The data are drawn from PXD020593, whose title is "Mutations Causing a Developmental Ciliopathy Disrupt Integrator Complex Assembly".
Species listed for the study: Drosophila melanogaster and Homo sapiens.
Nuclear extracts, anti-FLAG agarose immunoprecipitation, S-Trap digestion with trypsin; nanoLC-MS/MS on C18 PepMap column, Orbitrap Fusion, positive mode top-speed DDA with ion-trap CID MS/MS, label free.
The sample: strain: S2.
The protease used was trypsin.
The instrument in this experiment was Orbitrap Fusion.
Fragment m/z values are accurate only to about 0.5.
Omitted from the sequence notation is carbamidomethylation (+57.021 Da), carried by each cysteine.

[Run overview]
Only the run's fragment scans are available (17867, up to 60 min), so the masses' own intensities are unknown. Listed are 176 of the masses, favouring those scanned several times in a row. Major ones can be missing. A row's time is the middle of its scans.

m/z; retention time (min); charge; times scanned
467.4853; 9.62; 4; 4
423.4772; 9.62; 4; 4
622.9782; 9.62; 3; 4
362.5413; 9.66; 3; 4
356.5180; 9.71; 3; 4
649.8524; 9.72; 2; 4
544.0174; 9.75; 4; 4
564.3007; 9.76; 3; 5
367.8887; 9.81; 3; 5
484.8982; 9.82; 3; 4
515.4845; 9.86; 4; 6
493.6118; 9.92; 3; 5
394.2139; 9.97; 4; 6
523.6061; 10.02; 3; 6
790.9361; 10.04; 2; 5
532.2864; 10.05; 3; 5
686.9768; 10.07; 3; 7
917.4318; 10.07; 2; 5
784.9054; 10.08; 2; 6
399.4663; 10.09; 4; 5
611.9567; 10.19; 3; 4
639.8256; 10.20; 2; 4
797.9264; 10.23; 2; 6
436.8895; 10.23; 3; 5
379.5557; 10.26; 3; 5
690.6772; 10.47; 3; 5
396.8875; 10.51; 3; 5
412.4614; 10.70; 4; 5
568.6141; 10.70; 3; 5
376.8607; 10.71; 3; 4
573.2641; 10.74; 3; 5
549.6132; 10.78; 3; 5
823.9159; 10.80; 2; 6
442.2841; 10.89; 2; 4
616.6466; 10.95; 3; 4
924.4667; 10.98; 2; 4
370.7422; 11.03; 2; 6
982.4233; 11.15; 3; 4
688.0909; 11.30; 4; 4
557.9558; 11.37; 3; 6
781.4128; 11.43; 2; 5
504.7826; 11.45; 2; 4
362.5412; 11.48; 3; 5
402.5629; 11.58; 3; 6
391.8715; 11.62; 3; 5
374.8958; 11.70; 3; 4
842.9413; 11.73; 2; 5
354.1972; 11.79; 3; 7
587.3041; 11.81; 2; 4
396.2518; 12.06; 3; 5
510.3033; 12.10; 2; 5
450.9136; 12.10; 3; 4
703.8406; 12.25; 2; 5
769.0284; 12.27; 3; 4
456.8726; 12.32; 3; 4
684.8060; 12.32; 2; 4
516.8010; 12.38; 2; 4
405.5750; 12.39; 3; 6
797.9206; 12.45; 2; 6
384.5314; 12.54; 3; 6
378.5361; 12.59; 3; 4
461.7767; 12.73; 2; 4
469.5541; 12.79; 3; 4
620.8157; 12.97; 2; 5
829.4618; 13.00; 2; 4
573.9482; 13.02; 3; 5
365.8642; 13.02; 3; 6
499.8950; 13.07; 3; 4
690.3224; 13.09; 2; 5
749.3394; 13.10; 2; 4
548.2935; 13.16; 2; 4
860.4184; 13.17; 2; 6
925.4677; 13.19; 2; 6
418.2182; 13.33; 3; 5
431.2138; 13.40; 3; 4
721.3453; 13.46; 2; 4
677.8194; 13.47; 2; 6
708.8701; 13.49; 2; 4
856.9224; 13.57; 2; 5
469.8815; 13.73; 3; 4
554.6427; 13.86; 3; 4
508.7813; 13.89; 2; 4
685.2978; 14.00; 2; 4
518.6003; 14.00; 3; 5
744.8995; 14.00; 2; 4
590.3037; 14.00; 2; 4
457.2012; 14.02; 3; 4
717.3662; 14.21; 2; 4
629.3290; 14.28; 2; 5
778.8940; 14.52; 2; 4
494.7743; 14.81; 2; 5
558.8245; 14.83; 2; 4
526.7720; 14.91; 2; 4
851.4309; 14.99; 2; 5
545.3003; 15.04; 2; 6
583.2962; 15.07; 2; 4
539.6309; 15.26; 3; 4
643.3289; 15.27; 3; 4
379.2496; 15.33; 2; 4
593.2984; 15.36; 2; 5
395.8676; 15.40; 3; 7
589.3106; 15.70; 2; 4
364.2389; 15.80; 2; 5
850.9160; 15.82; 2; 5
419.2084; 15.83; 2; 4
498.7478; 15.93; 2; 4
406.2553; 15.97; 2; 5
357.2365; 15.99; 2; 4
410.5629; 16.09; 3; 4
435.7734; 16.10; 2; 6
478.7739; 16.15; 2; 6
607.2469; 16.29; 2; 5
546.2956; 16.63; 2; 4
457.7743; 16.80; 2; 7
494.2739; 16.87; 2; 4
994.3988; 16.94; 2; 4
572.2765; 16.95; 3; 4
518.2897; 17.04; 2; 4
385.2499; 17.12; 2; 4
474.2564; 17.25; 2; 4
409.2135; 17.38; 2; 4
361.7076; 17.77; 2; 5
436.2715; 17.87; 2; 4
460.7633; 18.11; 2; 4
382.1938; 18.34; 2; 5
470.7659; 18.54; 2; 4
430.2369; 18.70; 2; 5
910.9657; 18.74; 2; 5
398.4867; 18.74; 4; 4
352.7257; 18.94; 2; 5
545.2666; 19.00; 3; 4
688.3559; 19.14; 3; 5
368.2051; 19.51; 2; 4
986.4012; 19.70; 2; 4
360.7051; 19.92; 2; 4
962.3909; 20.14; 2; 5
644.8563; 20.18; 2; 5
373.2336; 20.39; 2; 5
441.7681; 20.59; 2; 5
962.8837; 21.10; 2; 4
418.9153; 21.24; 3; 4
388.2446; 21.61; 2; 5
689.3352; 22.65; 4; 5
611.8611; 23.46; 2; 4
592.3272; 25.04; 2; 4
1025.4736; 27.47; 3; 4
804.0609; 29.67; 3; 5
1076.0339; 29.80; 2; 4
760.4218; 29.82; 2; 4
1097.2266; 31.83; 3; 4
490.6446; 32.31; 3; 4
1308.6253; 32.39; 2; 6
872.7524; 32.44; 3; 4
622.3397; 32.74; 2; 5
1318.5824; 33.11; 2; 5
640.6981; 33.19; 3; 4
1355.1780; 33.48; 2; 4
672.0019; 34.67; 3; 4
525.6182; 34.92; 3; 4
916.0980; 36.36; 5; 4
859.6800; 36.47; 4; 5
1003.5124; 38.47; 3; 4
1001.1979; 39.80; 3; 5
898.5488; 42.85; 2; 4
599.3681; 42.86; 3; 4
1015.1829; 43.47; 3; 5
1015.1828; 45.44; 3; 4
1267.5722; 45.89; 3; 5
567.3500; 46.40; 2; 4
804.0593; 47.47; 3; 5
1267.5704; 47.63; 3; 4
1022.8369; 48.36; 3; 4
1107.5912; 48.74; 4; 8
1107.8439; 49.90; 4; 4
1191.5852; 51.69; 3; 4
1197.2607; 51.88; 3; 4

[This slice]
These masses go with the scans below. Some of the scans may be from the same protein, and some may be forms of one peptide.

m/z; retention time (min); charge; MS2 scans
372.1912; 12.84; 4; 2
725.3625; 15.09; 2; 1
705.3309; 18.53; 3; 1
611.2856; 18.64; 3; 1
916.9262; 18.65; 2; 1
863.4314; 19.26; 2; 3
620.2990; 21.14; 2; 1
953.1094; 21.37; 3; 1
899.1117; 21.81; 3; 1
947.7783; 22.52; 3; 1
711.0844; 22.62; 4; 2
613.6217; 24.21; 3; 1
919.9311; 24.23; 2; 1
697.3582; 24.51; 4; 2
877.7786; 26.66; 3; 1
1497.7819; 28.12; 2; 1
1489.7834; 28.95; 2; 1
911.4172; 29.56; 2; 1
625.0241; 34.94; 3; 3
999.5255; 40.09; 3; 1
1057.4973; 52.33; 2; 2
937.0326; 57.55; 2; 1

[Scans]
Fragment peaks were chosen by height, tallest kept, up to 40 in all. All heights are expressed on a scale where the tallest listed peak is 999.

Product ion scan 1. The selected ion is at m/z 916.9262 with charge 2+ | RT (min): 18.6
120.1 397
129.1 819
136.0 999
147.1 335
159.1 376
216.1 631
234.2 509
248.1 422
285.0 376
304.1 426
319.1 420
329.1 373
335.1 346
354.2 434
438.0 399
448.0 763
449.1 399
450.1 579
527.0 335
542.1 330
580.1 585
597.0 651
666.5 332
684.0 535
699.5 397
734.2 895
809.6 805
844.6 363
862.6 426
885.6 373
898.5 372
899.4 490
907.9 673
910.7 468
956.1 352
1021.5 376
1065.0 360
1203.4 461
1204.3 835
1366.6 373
Peak assignments: y1 = 147.1, y2 = 248.1, y3 = 319.1, y4 = 450.1, y5 = 597.0, y6 = 734.2, y11 = 1203.4, y12 = 1366.6, y12++ = 684.0, y15++ = 844.6, b3 = 216.1, y1-H2O = 129.1, b4-H2O = 285.0, b5-H2O = 448.0, Imm-F = 120.1, Imm-Y = 136.0
Call: SGASYYGNQAVHFMATK picked at isotope +1 0.99
Source protein: Eukaryotic translation initiation factor 2A (eIF2A, Q9VNX8)

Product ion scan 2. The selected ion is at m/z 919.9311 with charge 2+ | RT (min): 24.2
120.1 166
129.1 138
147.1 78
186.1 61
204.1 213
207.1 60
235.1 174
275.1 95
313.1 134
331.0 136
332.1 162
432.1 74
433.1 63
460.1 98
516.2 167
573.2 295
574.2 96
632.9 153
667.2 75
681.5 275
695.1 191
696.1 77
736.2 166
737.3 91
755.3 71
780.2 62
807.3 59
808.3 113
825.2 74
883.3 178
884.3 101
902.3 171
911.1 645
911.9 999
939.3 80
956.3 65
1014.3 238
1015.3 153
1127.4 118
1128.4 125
Peak assignments: y1 = 147.1, y2 = 204.1, y3 = 275.1, y4 = 332.1, y6 = 516.2, y7 = 573.2, y8 = 736.2, y9 = 883.3, y10 = 1014.3, y11 = 1127.4, y12++ = 632.9, y13++ = 681.5, y14++ = 755.3, b3 = 331.0, b7 = 825.2, b8 = 956.3, y2-H2O = 186.1, b3-H2O = 313.1, b4-H2O = 460.1, b6-NH3 = 695.1, b7-H2O = 807.3, b7-NH3 = 808.3, b8-NH3 = 939.3, precursor-H2O++ = 911.1, precursor-NH3++ = 911.9, Imm-F = 120.1, y7 M+1 = 574.2, b6-NH3 M+1 = 696.1, y8 M+1 = 737.3, y9 M+1 = 884.3, y10 M+1 = 1015.3
Call: QSDFPHLMFYGPSGAGK 0.99
Source protein: Replication factor C subunit 3 (RfC38, Q7KLW6)

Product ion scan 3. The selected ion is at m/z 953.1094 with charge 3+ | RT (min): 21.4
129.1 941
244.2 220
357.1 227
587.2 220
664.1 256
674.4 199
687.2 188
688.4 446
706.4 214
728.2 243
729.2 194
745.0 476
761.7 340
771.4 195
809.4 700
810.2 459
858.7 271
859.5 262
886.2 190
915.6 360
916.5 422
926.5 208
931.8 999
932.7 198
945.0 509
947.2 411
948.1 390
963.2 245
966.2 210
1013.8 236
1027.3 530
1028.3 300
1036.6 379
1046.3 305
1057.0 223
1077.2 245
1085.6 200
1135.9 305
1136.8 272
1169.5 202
Peak assignments: y6 = 728.2, y9 = 1027.3, y19++ = 1085.6, y20++ = 1135.9, b3 = 357.1, b5 = 587.2, b13++ = 745.0, b14++ = 809.4, b15++ = 858.7, b16++ = 915.6, b6 or b12++ = 688.4, precursor-H2O+++ = 947.2, y9 M+1 = 1028.3
Call: KVEVMTVSSNYHLEVNPSDAGM[Oxidation]YDR 0.90
Source protein: Replication factor C subunit 3 (RfC38, Q7KLW6)

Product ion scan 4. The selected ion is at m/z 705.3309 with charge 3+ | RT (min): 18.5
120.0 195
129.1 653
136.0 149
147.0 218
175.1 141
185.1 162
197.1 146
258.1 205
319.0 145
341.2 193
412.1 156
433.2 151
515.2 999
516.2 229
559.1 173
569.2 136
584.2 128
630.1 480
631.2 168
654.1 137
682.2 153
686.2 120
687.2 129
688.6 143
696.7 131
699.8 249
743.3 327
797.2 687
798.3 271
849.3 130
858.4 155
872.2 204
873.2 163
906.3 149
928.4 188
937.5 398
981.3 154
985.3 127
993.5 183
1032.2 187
Peak assignments: y1 = 175.1, y3 = 319.0, y5 = 515.2, y5++ = 258.1, y6 = 630.1, y7 = 743.3, y8 = 872.2, y9 = 1032.2, b5 = 569.2, b6 = 682.2, b7 = 797.2, b9 = 981.3, b15++ = 849.3, a4 = 412.1, b12++ or y18+++ = 686.2, y5 M+1 = 516.2, y6 M+1 = 631.2, b7 M+1 = 798.3
Call: GRPEEIDPSTCEIDPVSGR 0.99
Source protein: Protein 4.1 homolog (cora, Q9V8R9)

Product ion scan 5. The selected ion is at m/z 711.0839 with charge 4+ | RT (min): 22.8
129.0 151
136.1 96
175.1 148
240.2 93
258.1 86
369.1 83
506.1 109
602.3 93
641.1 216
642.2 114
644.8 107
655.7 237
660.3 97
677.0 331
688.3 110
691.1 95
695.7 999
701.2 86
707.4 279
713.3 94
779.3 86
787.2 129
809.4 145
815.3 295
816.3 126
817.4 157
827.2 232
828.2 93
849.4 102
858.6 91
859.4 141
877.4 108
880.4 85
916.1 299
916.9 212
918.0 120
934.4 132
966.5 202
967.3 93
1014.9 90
Peak assignments: y1 = 175.1, y5 = 641.1, y7 = 827.2, y9++ = 506.1, y12++ = 677.0, b7 = 787.2, b14++ = 809.4, b15++ = 859.4, b16++ = 916.1, b6 or b12++ = 688.3, Imm-Y = 136.1, y5 M+1 = 642.2, y7 M+1 = 828.2
Call: KVEVMTVSSNYHLEVNPSDAGMYDR 0.90
Source protein: Replication factor C subunit 3 (RfC38, Q7KLW6)

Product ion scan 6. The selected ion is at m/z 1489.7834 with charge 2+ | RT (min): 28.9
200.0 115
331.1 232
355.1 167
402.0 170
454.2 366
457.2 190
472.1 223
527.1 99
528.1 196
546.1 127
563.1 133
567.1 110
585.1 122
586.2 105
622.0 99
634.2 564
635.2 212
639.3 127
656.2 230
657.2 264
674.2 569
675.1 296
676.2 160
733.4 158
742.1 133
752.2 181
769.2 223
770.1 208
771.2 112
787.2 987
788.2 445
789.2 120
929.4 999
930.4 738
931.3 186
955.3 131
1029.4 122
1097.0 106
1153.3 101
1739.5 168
Peak assignments: y6 = 634.2, y7 = 733.4, y9 = 929.4, y22++ = 1097.0, y23++ = 1153.3, b3 = 331.1, b4 = 402.0, b6 = 546.1, b7 = 674.2, b8 = 787.2, b10 = 955.3, b5-NH3 = 472.1, b6-H2O = 528.1, b7-H2O = 656.2, b7-NH3 = 657.2, b8-H2O = 769.2, y6 M+1 = 635.2, b7 M+1 = 675.1, b8 M+1 = 788.2, y9 M+1 = 930.4
Call: AMQASGQIPASVVPDTPQTAVPVVGSTITR 0.90
Source protein: Splicing factor U2AF 50 kDa subunit (U2af50, Q24562)

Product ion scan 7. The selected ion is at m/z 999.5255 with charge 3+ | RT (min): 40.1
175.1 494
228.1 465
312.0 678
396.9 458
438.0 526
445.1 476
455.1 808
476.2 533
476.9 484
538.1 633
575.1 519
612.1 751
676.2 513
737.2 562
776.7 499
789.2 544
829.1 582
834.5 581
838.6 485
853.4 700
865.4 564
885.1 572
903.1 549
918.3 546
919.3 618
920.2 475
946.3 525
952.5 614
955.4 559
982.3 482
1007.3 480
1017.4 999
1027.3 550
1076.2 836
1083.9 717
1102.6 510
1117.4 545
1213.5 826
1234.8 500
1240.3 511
Peak assignments: y1 = 175.1, y4 = 476.2, y5 = 575.1, y6 = 676.2, y7 = 789.2, y8 = 918.3, y9 = 1017.4, y11 = 1213.5, y15++ = 834.5, y16++ = 885.1, b4 = 445.1, b9 = 955.4
Call: LDDTLGQIVCITPQDNPVVELTVITSR 0.90
Source protein: Protein 4.1 homolog (cora, Q9V8R9)

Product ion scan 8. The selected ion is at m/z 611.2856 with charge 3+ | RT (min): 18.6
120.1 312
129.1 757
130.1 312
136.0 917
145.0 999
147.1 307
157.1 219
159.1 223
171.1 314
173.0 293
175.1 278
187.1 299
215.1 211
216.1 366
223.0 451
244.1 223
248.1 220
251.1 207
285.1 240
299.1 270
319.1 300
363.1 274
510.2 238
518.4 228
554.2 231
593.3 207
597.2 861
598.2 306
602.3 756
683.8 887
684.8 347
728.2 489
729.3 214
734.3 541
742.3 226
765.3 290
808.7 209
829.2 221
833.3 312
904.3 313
Peak assignments: y1 = 147.1, y2 = 248.1, y3 = 319.1, y5 = 597.2, y5++ = 299.1, y6 = 734.3, y7 = 833.3, y8 = 904.3, y11++ = 602.3, y12++ = 683.8, y13++ = 765.3, y14++ = 808.7, b2 = 145.0, b3 = 216.1, y1-H2O = 129.1, y11-H2O++ = 593.3, b4-H2O = 285.1, Imm-F = 120.1, Imm-Y = 136.0, y5 M+1 = 598.2
Call: SGASYYGNQAVHFMATK 0.99
Source protein: Eukaryotic translation initiation factor 2A (eIF2A, Q9VNX8)

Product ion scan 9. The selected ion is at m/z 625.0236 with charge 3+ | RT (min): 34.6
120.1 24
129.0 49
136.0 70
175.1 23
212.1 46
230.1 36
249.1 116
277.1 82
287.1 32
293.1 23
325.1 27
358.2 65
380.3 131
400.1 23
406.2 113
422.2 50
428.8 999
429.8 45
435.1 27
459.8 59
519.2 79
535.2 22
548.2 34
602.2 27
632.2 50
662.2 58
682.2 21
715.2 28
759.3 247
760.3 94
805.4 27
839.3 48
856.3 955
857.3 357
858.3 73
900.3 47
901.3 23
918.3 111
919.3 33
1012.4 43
Peak assignments: y1 = 175.1, y3 = 435.1, y4 = 548.2, y5 = 662.2, y6 = 759.3, y6++ = 380.3, y7 = 856.3, y7++ = 428.8, y9 = 1012.4, b2 = 277.1, b3 = 406.2, b4 = 519.2, b5 = 632.2, b8 = 918.3, b8++ = 459.8, y7-NH3 = 839.3, b6-H2O = 715.2, b8-H2O = 900.3, a2 = 249.1, Imm-F = 120.1, Imm-Y = 136.0, y6 M+1 = 760.3, y7 M+1 = 857.3, b8 M+1 = 919.3
Call: LYELLTQGVPPNLIFR 0.99
Source protein: Replication factor C subunit 3 (RfC38, Q7KLW6)

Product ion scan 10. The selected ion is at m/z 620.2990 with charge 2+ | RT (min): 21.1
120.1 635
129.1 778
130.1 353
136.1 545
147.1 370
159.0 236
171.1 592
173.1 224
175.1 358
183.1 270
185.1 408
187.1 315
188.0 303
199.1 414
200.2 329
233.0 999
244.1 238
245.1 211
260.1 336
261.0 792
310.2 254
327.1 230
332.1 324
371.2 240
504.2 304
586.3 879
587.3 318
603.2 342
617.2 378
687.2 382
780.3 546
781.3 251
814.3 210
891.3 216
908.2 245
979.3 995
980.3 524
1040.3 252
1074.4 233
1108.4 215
Peak assignments: y1 = 147.1, y2 = 260.1, y4 = 504.2, y5 = 617.2, y6 = 780.3, y7 = 908.2, y8 = 979.3, y9 = 1108.4, b2 = 261.0, b3 = 332.1, y1-H2O = 129.1, y3-H2O = 371.2, a2 = 233.0, Imm-Y = 136.1, y6 M+1 = 781.3
Call: MEAQYLDELK 0.99
Source protein: Eukaryotic translation initiation factor 2A (eIF2A, Q9VNX8)

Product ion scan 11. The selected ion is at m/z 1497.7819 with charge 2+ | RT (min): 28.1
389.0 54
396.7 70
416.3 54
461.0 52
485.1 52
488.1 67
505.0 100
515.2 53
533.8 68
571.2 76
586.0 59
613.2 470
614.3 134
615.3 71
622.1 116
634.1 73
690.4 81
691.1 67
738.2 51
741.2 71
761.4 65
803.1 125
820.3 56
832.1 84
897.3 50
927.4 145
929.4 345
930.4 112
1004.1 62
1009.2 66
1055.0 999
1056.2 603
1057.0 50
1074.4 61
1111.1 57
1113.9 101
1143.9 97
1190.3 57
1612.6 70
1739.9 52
Against scan 6, the neutral mass is about 16.00 Da heavier. The peaks in common include scan 6's y6 and y9. Shifted by that mass: that scan's b8 to 803.1.
Peak assignments: y3 = 389.0, y6 = 634.1, y8 = 832.1, y9 = 929.4, b5 = 505.0, b8 = 803.1, y23-H2O++ = 1143.9, b5-NH3 = 488.1, y9 M+1 = 930.4
Call: AM[Oxidation]QASGQIPASVVPDTPQTAVPVVGSTITR 0.60
Source protein: Splicing factor U2AF 50 kDa subunit (U2af50, Q24562), if the peptide is right

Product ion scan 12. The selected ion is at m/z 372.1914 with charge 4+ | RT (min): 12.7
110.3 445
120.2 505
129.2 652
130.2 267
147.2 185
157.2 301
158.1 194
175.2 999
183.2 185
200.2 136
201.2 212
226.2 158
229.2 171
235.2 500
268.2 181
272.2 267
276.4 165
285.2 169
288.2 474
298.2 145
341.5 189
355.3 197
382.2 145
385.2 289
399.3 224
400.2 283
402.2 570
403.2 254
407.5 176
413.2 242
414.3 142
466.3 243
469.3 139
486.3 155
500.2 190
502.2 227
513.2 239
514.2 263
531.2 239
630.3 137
Peak assignments: y1 = 175.2, y2 = 288.2, y3 = 402.2, y4 = 531.2, b2 = 229.2, b4 = 513.2, y3-NH3 = 385.2, Imm-F = 120.2
Call: LDFHKDQAENLR 0.99
Source protein: Replication factor C subunit 3 (RfC38, Q7KLW6)

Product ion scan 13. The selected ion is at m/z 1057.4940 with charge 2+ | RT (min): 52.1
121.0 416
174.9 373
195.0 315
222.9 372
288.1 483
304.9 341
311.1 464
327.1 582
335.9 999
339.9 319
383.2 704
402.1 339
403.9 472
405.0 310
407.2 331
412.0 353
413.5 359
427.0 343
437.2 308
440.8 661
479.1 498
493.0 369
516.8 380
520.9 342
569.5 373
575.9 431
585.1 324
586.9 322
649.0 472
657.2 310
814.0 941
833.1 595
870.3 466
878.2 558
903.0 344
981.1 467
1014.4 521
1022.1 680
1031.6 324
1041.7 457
Peak assignments: y1 = 174.9, y9++ = 516.8, b3 = 311.1
Call: GRPEEIDPSTCEIDPVSGR 0.90
Source protein: Protein 4.1 homolog (cora, Q9V8R9)

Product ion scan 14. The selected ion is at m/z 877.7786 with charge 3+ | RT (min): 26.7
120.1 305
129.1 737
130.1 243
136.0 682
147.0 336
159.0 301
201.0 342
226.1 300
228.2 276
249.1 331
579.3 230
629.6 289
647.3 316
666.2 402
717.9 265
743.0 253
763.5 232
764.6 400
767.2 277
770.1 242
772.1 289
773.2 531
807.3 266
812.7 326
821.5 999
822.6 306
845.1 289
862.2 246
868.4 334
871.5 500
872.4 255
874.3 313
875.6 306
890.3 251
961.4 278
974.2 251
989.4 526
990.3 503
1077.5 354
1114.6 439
Peak assignments: y1 = 147.0, y5 = 666.2, y6 = 767.2, y10++ = 647.3, y13++ = 773.2, y14++ = 821.5, b2 = 226.1, b7 = 890.3, b8 = 989.4, b13++ = 743.0, b14++ = 807.3, y1-H2O = 129.1, b17-H2O++ = 974.2, a8 = 961.4, Imm-F = 120.1, Imm-Y = 136.0, Imm-W = 159.0
Call: KPSLYWDVPPPGFEHITPMQYK picked at isotope +1 0.99
Source protein: Splicing factor U2AF 50 kDa subunit (U2af50, Q24562)

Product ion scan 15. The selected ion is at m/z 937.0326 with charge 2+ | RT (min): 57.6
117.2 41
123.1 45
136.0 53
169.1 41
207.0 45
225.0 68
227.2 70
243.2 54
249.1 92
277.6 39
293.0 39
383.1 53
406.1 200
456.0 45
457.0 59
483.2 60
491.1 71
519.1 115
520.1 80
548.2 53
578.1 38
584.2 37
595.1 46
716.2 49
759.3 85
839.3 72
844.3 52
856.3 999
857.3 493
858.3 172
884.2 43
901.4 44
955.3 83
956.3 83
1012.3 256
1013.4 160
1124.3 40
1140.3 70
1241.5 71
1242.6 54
Same neutral mass as scan 9, at another charge, but 23 min later. The peaks in common include scan 9's b3, b4, y4, y6, y7 and y9.
Peak assignments: y4 = 548.2, y6 = 759.3, y7 = 856.3, y8 = 955.3, y9 = 1012.3, y11 = 1241.5, b3 = 406.1, b4 = 519.1, y7-NH3 = 839.3, b6-NH3 = 716.2, b7-NH3 = 844.3, b8-NH3 = 901.4, a2 = 249.1, a4 = 491.1, Imm-Y = 136.0, y7 M+1 = 857.3, y9 M+1 = 1013.4, y11 M+1 = 1242.6
Call: LYELLTQGVPPNLIFR 0.99
Source protein: Replication factor C subunit 3 (RfC38, Q7KLW6)

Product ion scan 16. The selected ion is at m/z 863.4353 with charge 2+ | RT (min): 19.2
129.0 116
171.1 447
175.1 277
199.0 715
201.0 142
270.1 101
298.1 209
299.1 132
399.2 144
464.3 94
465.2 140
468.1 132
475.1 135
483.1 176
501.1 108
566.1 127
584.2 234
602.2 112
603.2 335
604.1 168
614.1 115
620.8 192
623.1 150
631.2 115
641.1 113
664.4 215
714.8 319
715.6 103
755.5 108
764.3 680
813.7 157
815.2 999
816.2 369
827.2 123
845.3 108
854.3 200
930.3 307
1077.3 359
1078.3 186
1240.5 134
Peak assignments: y1 = 175.1, y3 = 475.1, y4 = 603.2, y6 = 815.2, y7 = 930.3, y8 = 1077.3, y9 = 1240.5, y9++ = 620.8, y10++ = 664.4, y11++ = 714.8, y12++ = 764.3, b2 = 199.0, b3 = 298.1, b4 = 399.2, y12-H2O++ = 755.5, b5-H2O = 468.1, b6-H2O = 631.2, a2 = 171.1, a3 = 270.1, precursor-H2O++ = 854.3, y4 M+1 = 604.1, y6 M+1 = 816.2, y8 M+1 = 1078.3
Call: VVVTSYFDPDKYHR 0.99
Source protein: Splicing factor U2AF 50 kDa subunit (U2af50, Q24562)

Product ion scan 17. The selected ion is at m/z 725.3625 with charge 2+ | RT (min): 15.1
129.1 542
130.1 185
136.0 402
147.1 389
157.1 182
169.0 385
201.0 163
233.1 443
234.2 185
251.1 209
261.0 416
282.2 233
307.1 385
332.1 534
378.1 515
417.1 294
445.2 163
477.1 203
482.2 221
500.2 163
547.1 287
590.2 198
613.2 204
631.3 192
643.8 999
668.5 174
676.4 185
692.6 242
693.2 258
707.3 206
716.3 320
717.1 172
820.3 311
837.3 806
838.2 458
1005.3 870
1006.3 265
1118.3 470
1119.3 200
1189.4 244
Peak assignments: y1 = 147.1, y2 = 307.1, y3 = 378.1, y4 = 477.1, y7 = 820.3, y9 = 1005.3, y10 = 1118.3, y11 = 1189.4, y12++ = 643.8, b2 = 261.0, b3 = 332.1, b4 = 445.2, y1-H2O = 129.1, b6-NH3 = 613.2, a2 = 233.1, a4 = 417.1, precursor-H2O++ = 716.3, y9 M+1 = 1006.3, y10 M+1 = 1119.3
Call: YPALGQNQTVACK 0.99
Source protein: Eukaryotic translation initiation factor 2A (eIF2A, Q9VNX8)

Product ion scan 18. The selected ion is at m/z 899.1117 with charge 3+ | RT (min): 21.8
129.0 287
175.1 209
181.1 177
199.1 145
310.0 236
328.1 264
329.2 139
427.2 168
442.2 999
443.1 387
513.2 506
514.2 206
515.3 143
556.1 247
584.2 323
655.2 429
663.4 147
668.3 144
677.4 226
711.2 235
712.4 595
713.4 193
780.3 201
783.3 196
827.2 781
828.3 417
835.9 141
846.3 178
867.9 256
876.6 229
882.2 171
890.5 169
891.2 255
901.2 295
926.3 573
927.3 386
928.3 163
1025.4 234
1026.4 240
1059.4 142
Peak assignments: y1 = 175.1, y4 = 442.2, y5 = 513.2, y6 = 584.2, y9 = 926.3, y10 = 1025.4, b5 = 556.1, b6 = 655.2, b17++ = 835.9, y3-NH3 or b6++ = 328.1, y14++ or y7 = 712.4, y8 or b8 = 827.2, y4 M+1 = 443.1, y5 M+1 = 514.2, y9 M+1 = 927.3
Call: KDVNVVN[Deamidated]GGDADSAPTEVVDQAAPVAR 0.60; alternatively KDVNVVNGGDADSAPTEVVDQ[Deamidated]AAPVAR 0.10
These differ only in where the modification sits.
Source protein: Eukaryotic translation initiation factor 2A (eIF2A, Q9VNX8), if the peptide is right

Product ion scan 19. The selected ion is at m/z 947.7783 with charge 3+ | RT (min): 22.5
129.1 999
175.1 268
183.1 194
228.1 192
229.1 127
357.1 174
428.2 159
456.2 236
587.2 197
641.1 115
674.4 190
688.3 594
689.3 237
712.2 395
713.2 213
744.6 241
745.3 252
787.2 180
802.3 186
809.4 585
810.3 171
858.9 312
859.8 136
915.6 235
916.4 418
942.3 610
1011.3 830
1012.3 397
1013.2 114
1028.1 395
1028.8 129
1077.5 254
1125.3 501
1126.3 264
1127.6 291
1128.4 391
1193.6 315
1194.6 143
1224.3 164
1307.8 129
Same neutral mass as scan 5, at another charge and at about the same time. Recurring here: that scan's b7, b14++, b15++, b16++, y1 and y5.
Peak assignments: y1 = 175.1, y5 = 641.1, y6 = 712.2, y9 = 1011.3, y10 = 1125.3, y11 = 1224.3, y14++ = 802.3, y18++ = 1028.1, y19++ = 1077.5, y20++ = 1128.4, y21++ = 1193.6, y23++ = 1307.8, b2 = 228.1, b3 = 357.1, b4 = 456.2, b5 = 587.2, b7 = 787.2, b13++ = 745.3, b14++ = 809.4, b15++ = 858.9, b16++ = 916.4, a4 = 428.2, b6 or b12++ = 688.3, y6 M+1 = 713.2, y9 M+1 = 1012.3, y10 M+1 = 1126.3
Call: KVEVMTVSSNYHLEVNPSDAGMYDR 0.99
Source protein: Replication factor C subunit 3 (RfC38, Q7KLW6)

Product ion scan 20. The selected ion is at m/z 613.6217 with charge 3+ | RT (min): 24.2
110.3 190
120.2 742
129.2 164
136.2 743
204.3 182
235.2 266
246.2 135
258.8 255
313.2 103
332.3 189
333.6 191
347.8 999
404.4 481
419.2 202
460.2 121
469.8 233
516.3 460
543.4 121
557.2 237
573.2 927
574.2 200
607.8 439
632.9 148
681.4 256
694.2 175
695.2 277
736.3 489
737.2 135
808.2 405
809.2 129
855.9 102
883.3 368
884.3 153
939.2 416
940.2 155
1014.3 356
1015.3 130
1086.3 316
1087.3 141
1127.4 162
Same neutral mass as scan 2, at another charge and at about the same time. Recurring here: that scan's y6, y7, y8, y9, y10, y11, y12++ and y13++.
Peak assignments: y2 = 204.3, y4 = 332.3, y5 = 419.2, y6 = 516.3, y6++ = 258.8, y7 = 573.2, y8 = 736.3, y9 = 883.3, y10 = 1014.3, y11 = 1127.4, y12++ = 632.9, y13++ = 681.4, y16++ = 855.9, b3-H2O = 313.2, b4-H2O = 460.2, b5-H2O = 557.2, b6-H2O = 694.2, b6-NH3 = 695.2, b8-H2O++ = 469.8, b9-H2O++ = 543.4, y1-H2O or y3-H2O++ = 129.2, precursor-H2O+++ = 607.8, Imm-F = 120.2, Imm-Y = 136.2, y7 M+1 = 574.2, y8 M+1 = 737.2, y9 M+1 = 884.3, y10 M+1 = 1015.3
Call: QSDFPHLMFYGPSGAGK 0.99
Source protein: Replication factor C subunit 3 (RfC38, Q7KLW6)

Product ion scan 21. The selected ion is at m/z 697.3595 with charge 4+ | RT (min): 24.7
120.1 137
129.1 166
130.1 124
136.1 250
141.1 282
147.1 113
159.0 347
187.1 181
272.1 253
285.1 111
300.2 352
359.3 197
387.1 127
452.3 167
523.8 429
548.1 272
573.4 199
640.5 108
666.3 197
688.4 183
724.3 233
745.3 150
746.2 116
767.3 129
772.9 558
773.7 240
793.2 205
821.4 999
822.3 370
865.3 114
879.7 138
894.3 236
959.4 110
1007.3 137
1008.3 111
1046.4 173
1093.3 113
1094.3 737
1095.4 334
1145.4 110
Peak assignments: y1 = 147.1, y5 = 666.3, y6 = 767.3, y12++ = 724.3, y13++ = 772.9, y14++ = 821.4, y14+++ = 548.1, b2 = 285.1, b6 = 745.3, b8 = 1046.4, b8++ = 523.8, b9 = 1145.4, b9++ = 573.4, b4-NH3 = 452.3, a1 or y1-H2O = 129.1, Imm-F = 120.1, Imm-Y = 136.1, Imm-W = 159.0
Call: RKPSLYWDVPPPGFEHITPMQYK 0.99
Source protein: Splicing factor U2AF 50 kDa subunit (U2af50, Q24562)

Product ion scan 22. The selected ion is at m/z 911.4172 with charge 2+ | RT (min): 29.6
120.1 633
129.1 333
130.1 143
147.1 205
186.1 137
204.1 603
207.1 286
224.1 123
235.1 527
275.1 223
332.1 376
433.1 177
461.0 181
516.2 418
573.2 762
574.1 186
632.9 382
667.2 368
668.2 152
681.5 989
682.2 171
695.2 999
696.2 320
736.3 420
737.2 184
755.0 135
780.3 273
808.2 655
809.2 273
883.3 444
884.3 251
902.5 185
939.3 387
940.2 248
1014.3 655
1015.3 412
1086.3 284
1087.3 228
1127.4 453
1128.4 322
Compared with scan 20, this peptide measures about 17.02 Da lighter. The peaks in common include scan 20's y6, y7, y8, y9, y10, y11, y12++ and y13++.
Peak assignments: y1 = 147.1, y2 = 204.1, y3 = 275.1, y4 = 332.1, y6 = 516.2, y7 = 573.2, y8 = 736.3, y9 = 883.3, y10 = 1014.3, y11 = 1127.4, y12++ = 632.9, y13++ = 681.5, y14++ = 755.0, b4 = 461.0, b6 = 695.2, b7 = 808.2, b8 = 939.3, b9 = 1086.3, y2-H2O = 186.1, a6 = 667.2, a7 = 780.3, a4 or y9-H2O++ = 433.1, precursor-H2O++ = 902.5, Imm-F = 120.1, y7 M+1 = 574.1, b6 M+1 = 696.2, y8 M+1 = 737.2, b7 M+1 = 809.2, y9 M+1 = 884.3, b8 M+1 = 940.2, y10 M+1 = 1015.3, b9 M+1 = 1087.3, y11 M+1 = 1128.4
Call: [Gln->pyro-Glu]-QSDFPHLMFYGPSGAGK 0.99
Source protein: Replication factor C subunit 3 (RfC38, Q7KLW6)

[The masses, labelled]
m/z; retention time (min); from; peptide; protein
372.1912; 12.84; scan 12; LDFHKDQAENLR; RfC38
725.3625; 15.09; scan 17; YPALGQNQTVACK; eIF2A
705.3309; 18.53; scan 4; GRPEEIDPSTCEIDPVSGR; cora
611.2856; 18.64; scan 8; SGASYYGNQAVHFMATK; eIF2A
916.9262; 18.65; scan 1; SGASYYGNQAVHFMATK picked at isotope +1; eIF2A
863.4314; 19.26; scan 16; VVVTSYFDPDKYHR; U2af50
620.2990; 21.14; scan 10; MEAQYLDELK; eIF2A
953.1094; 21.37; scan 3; KVEVMTVSSNYHLEVNPSDAGM[Oxidation]YDR; RfC38
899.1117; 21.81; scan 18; KDVNVVN[Deamidated]GGDADSAPTEVVDQAAPVAR (uncertain); eIF2A, if the peptide is right
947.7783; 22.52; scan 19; KVEVMTVSSNYHLEVNPSDAGMYDR; RfC38
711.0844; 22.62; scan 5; KVEVMTVSSNYHLEVNPSDAGMYDR; RfC38
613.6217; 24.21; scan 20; QSDFPHLMFYGPSGAGK; RfC38
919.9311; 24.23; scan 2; QSDFPHLMFYGPSGAGK; RfC38
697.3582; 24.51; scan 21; RKPSLYWDVPPPGFEHITPMQYK; U2af50
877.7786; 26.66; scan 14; KPSLYWDVPPPGFEHITPMQYK picked at isotope +1; U2af50
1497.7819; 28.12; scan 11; AM[Oxidation]QASGQIPASVVPDTPQTAVPVVGSTITR (uncertain); U2af50, if the peptide is right
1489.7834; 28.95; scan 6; AMQASGQIPASVVPDTPQTAVPVVGSTITR; U2af50
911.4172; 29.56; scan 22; [Gln->pyro-Glu]-QSDFPHLMFYGPSGAGK; RfC38
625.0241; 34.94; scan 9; LYELLTQGVPPNLIFR; RfC38
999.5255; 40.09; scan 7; LDDTLGQIVCITPQDNPVVELTVITSR; cora
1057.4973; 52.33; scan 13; GRPEEIDPSTCEIDPVSGR; cora
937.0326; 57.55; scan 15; LYELLTQGVPPNLIFR; RfC38

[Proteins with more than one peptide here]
- Scans 1, 8, 10 and 17: 3 peptides of Eukaryotic translation initiation factor 2A (eIF2A, Q9VNX8). These scans cover residues 220-232, 262-278 and 623-632 of its 638 residues. Scan 18 may belong here too.
- Scans 2, 3, 5, 9, 12, 15, 19, 20 and 22: 4 peptides of Replication factor C subunit 3 (RfC38, Q7KLW6). These scans cover residues 55-66, 71-87, 120-144 and 317-332 of its 395 residues.
- Scans 4, 7 and 13: 2 peptides of Protein 4.1 homolog (cora, Q9V8R9). These scans cover residues 871-897 and 1248-1266 of its 1698 residues.
- Scans 6, 14, 16 and 21: 4 peptides of Splicing factor U2AF 50 kDa subunit (U2af50, Q24562). These scans cover residues 38-90 and 400-413 of its 416 residues. Scan 11 may belong here too.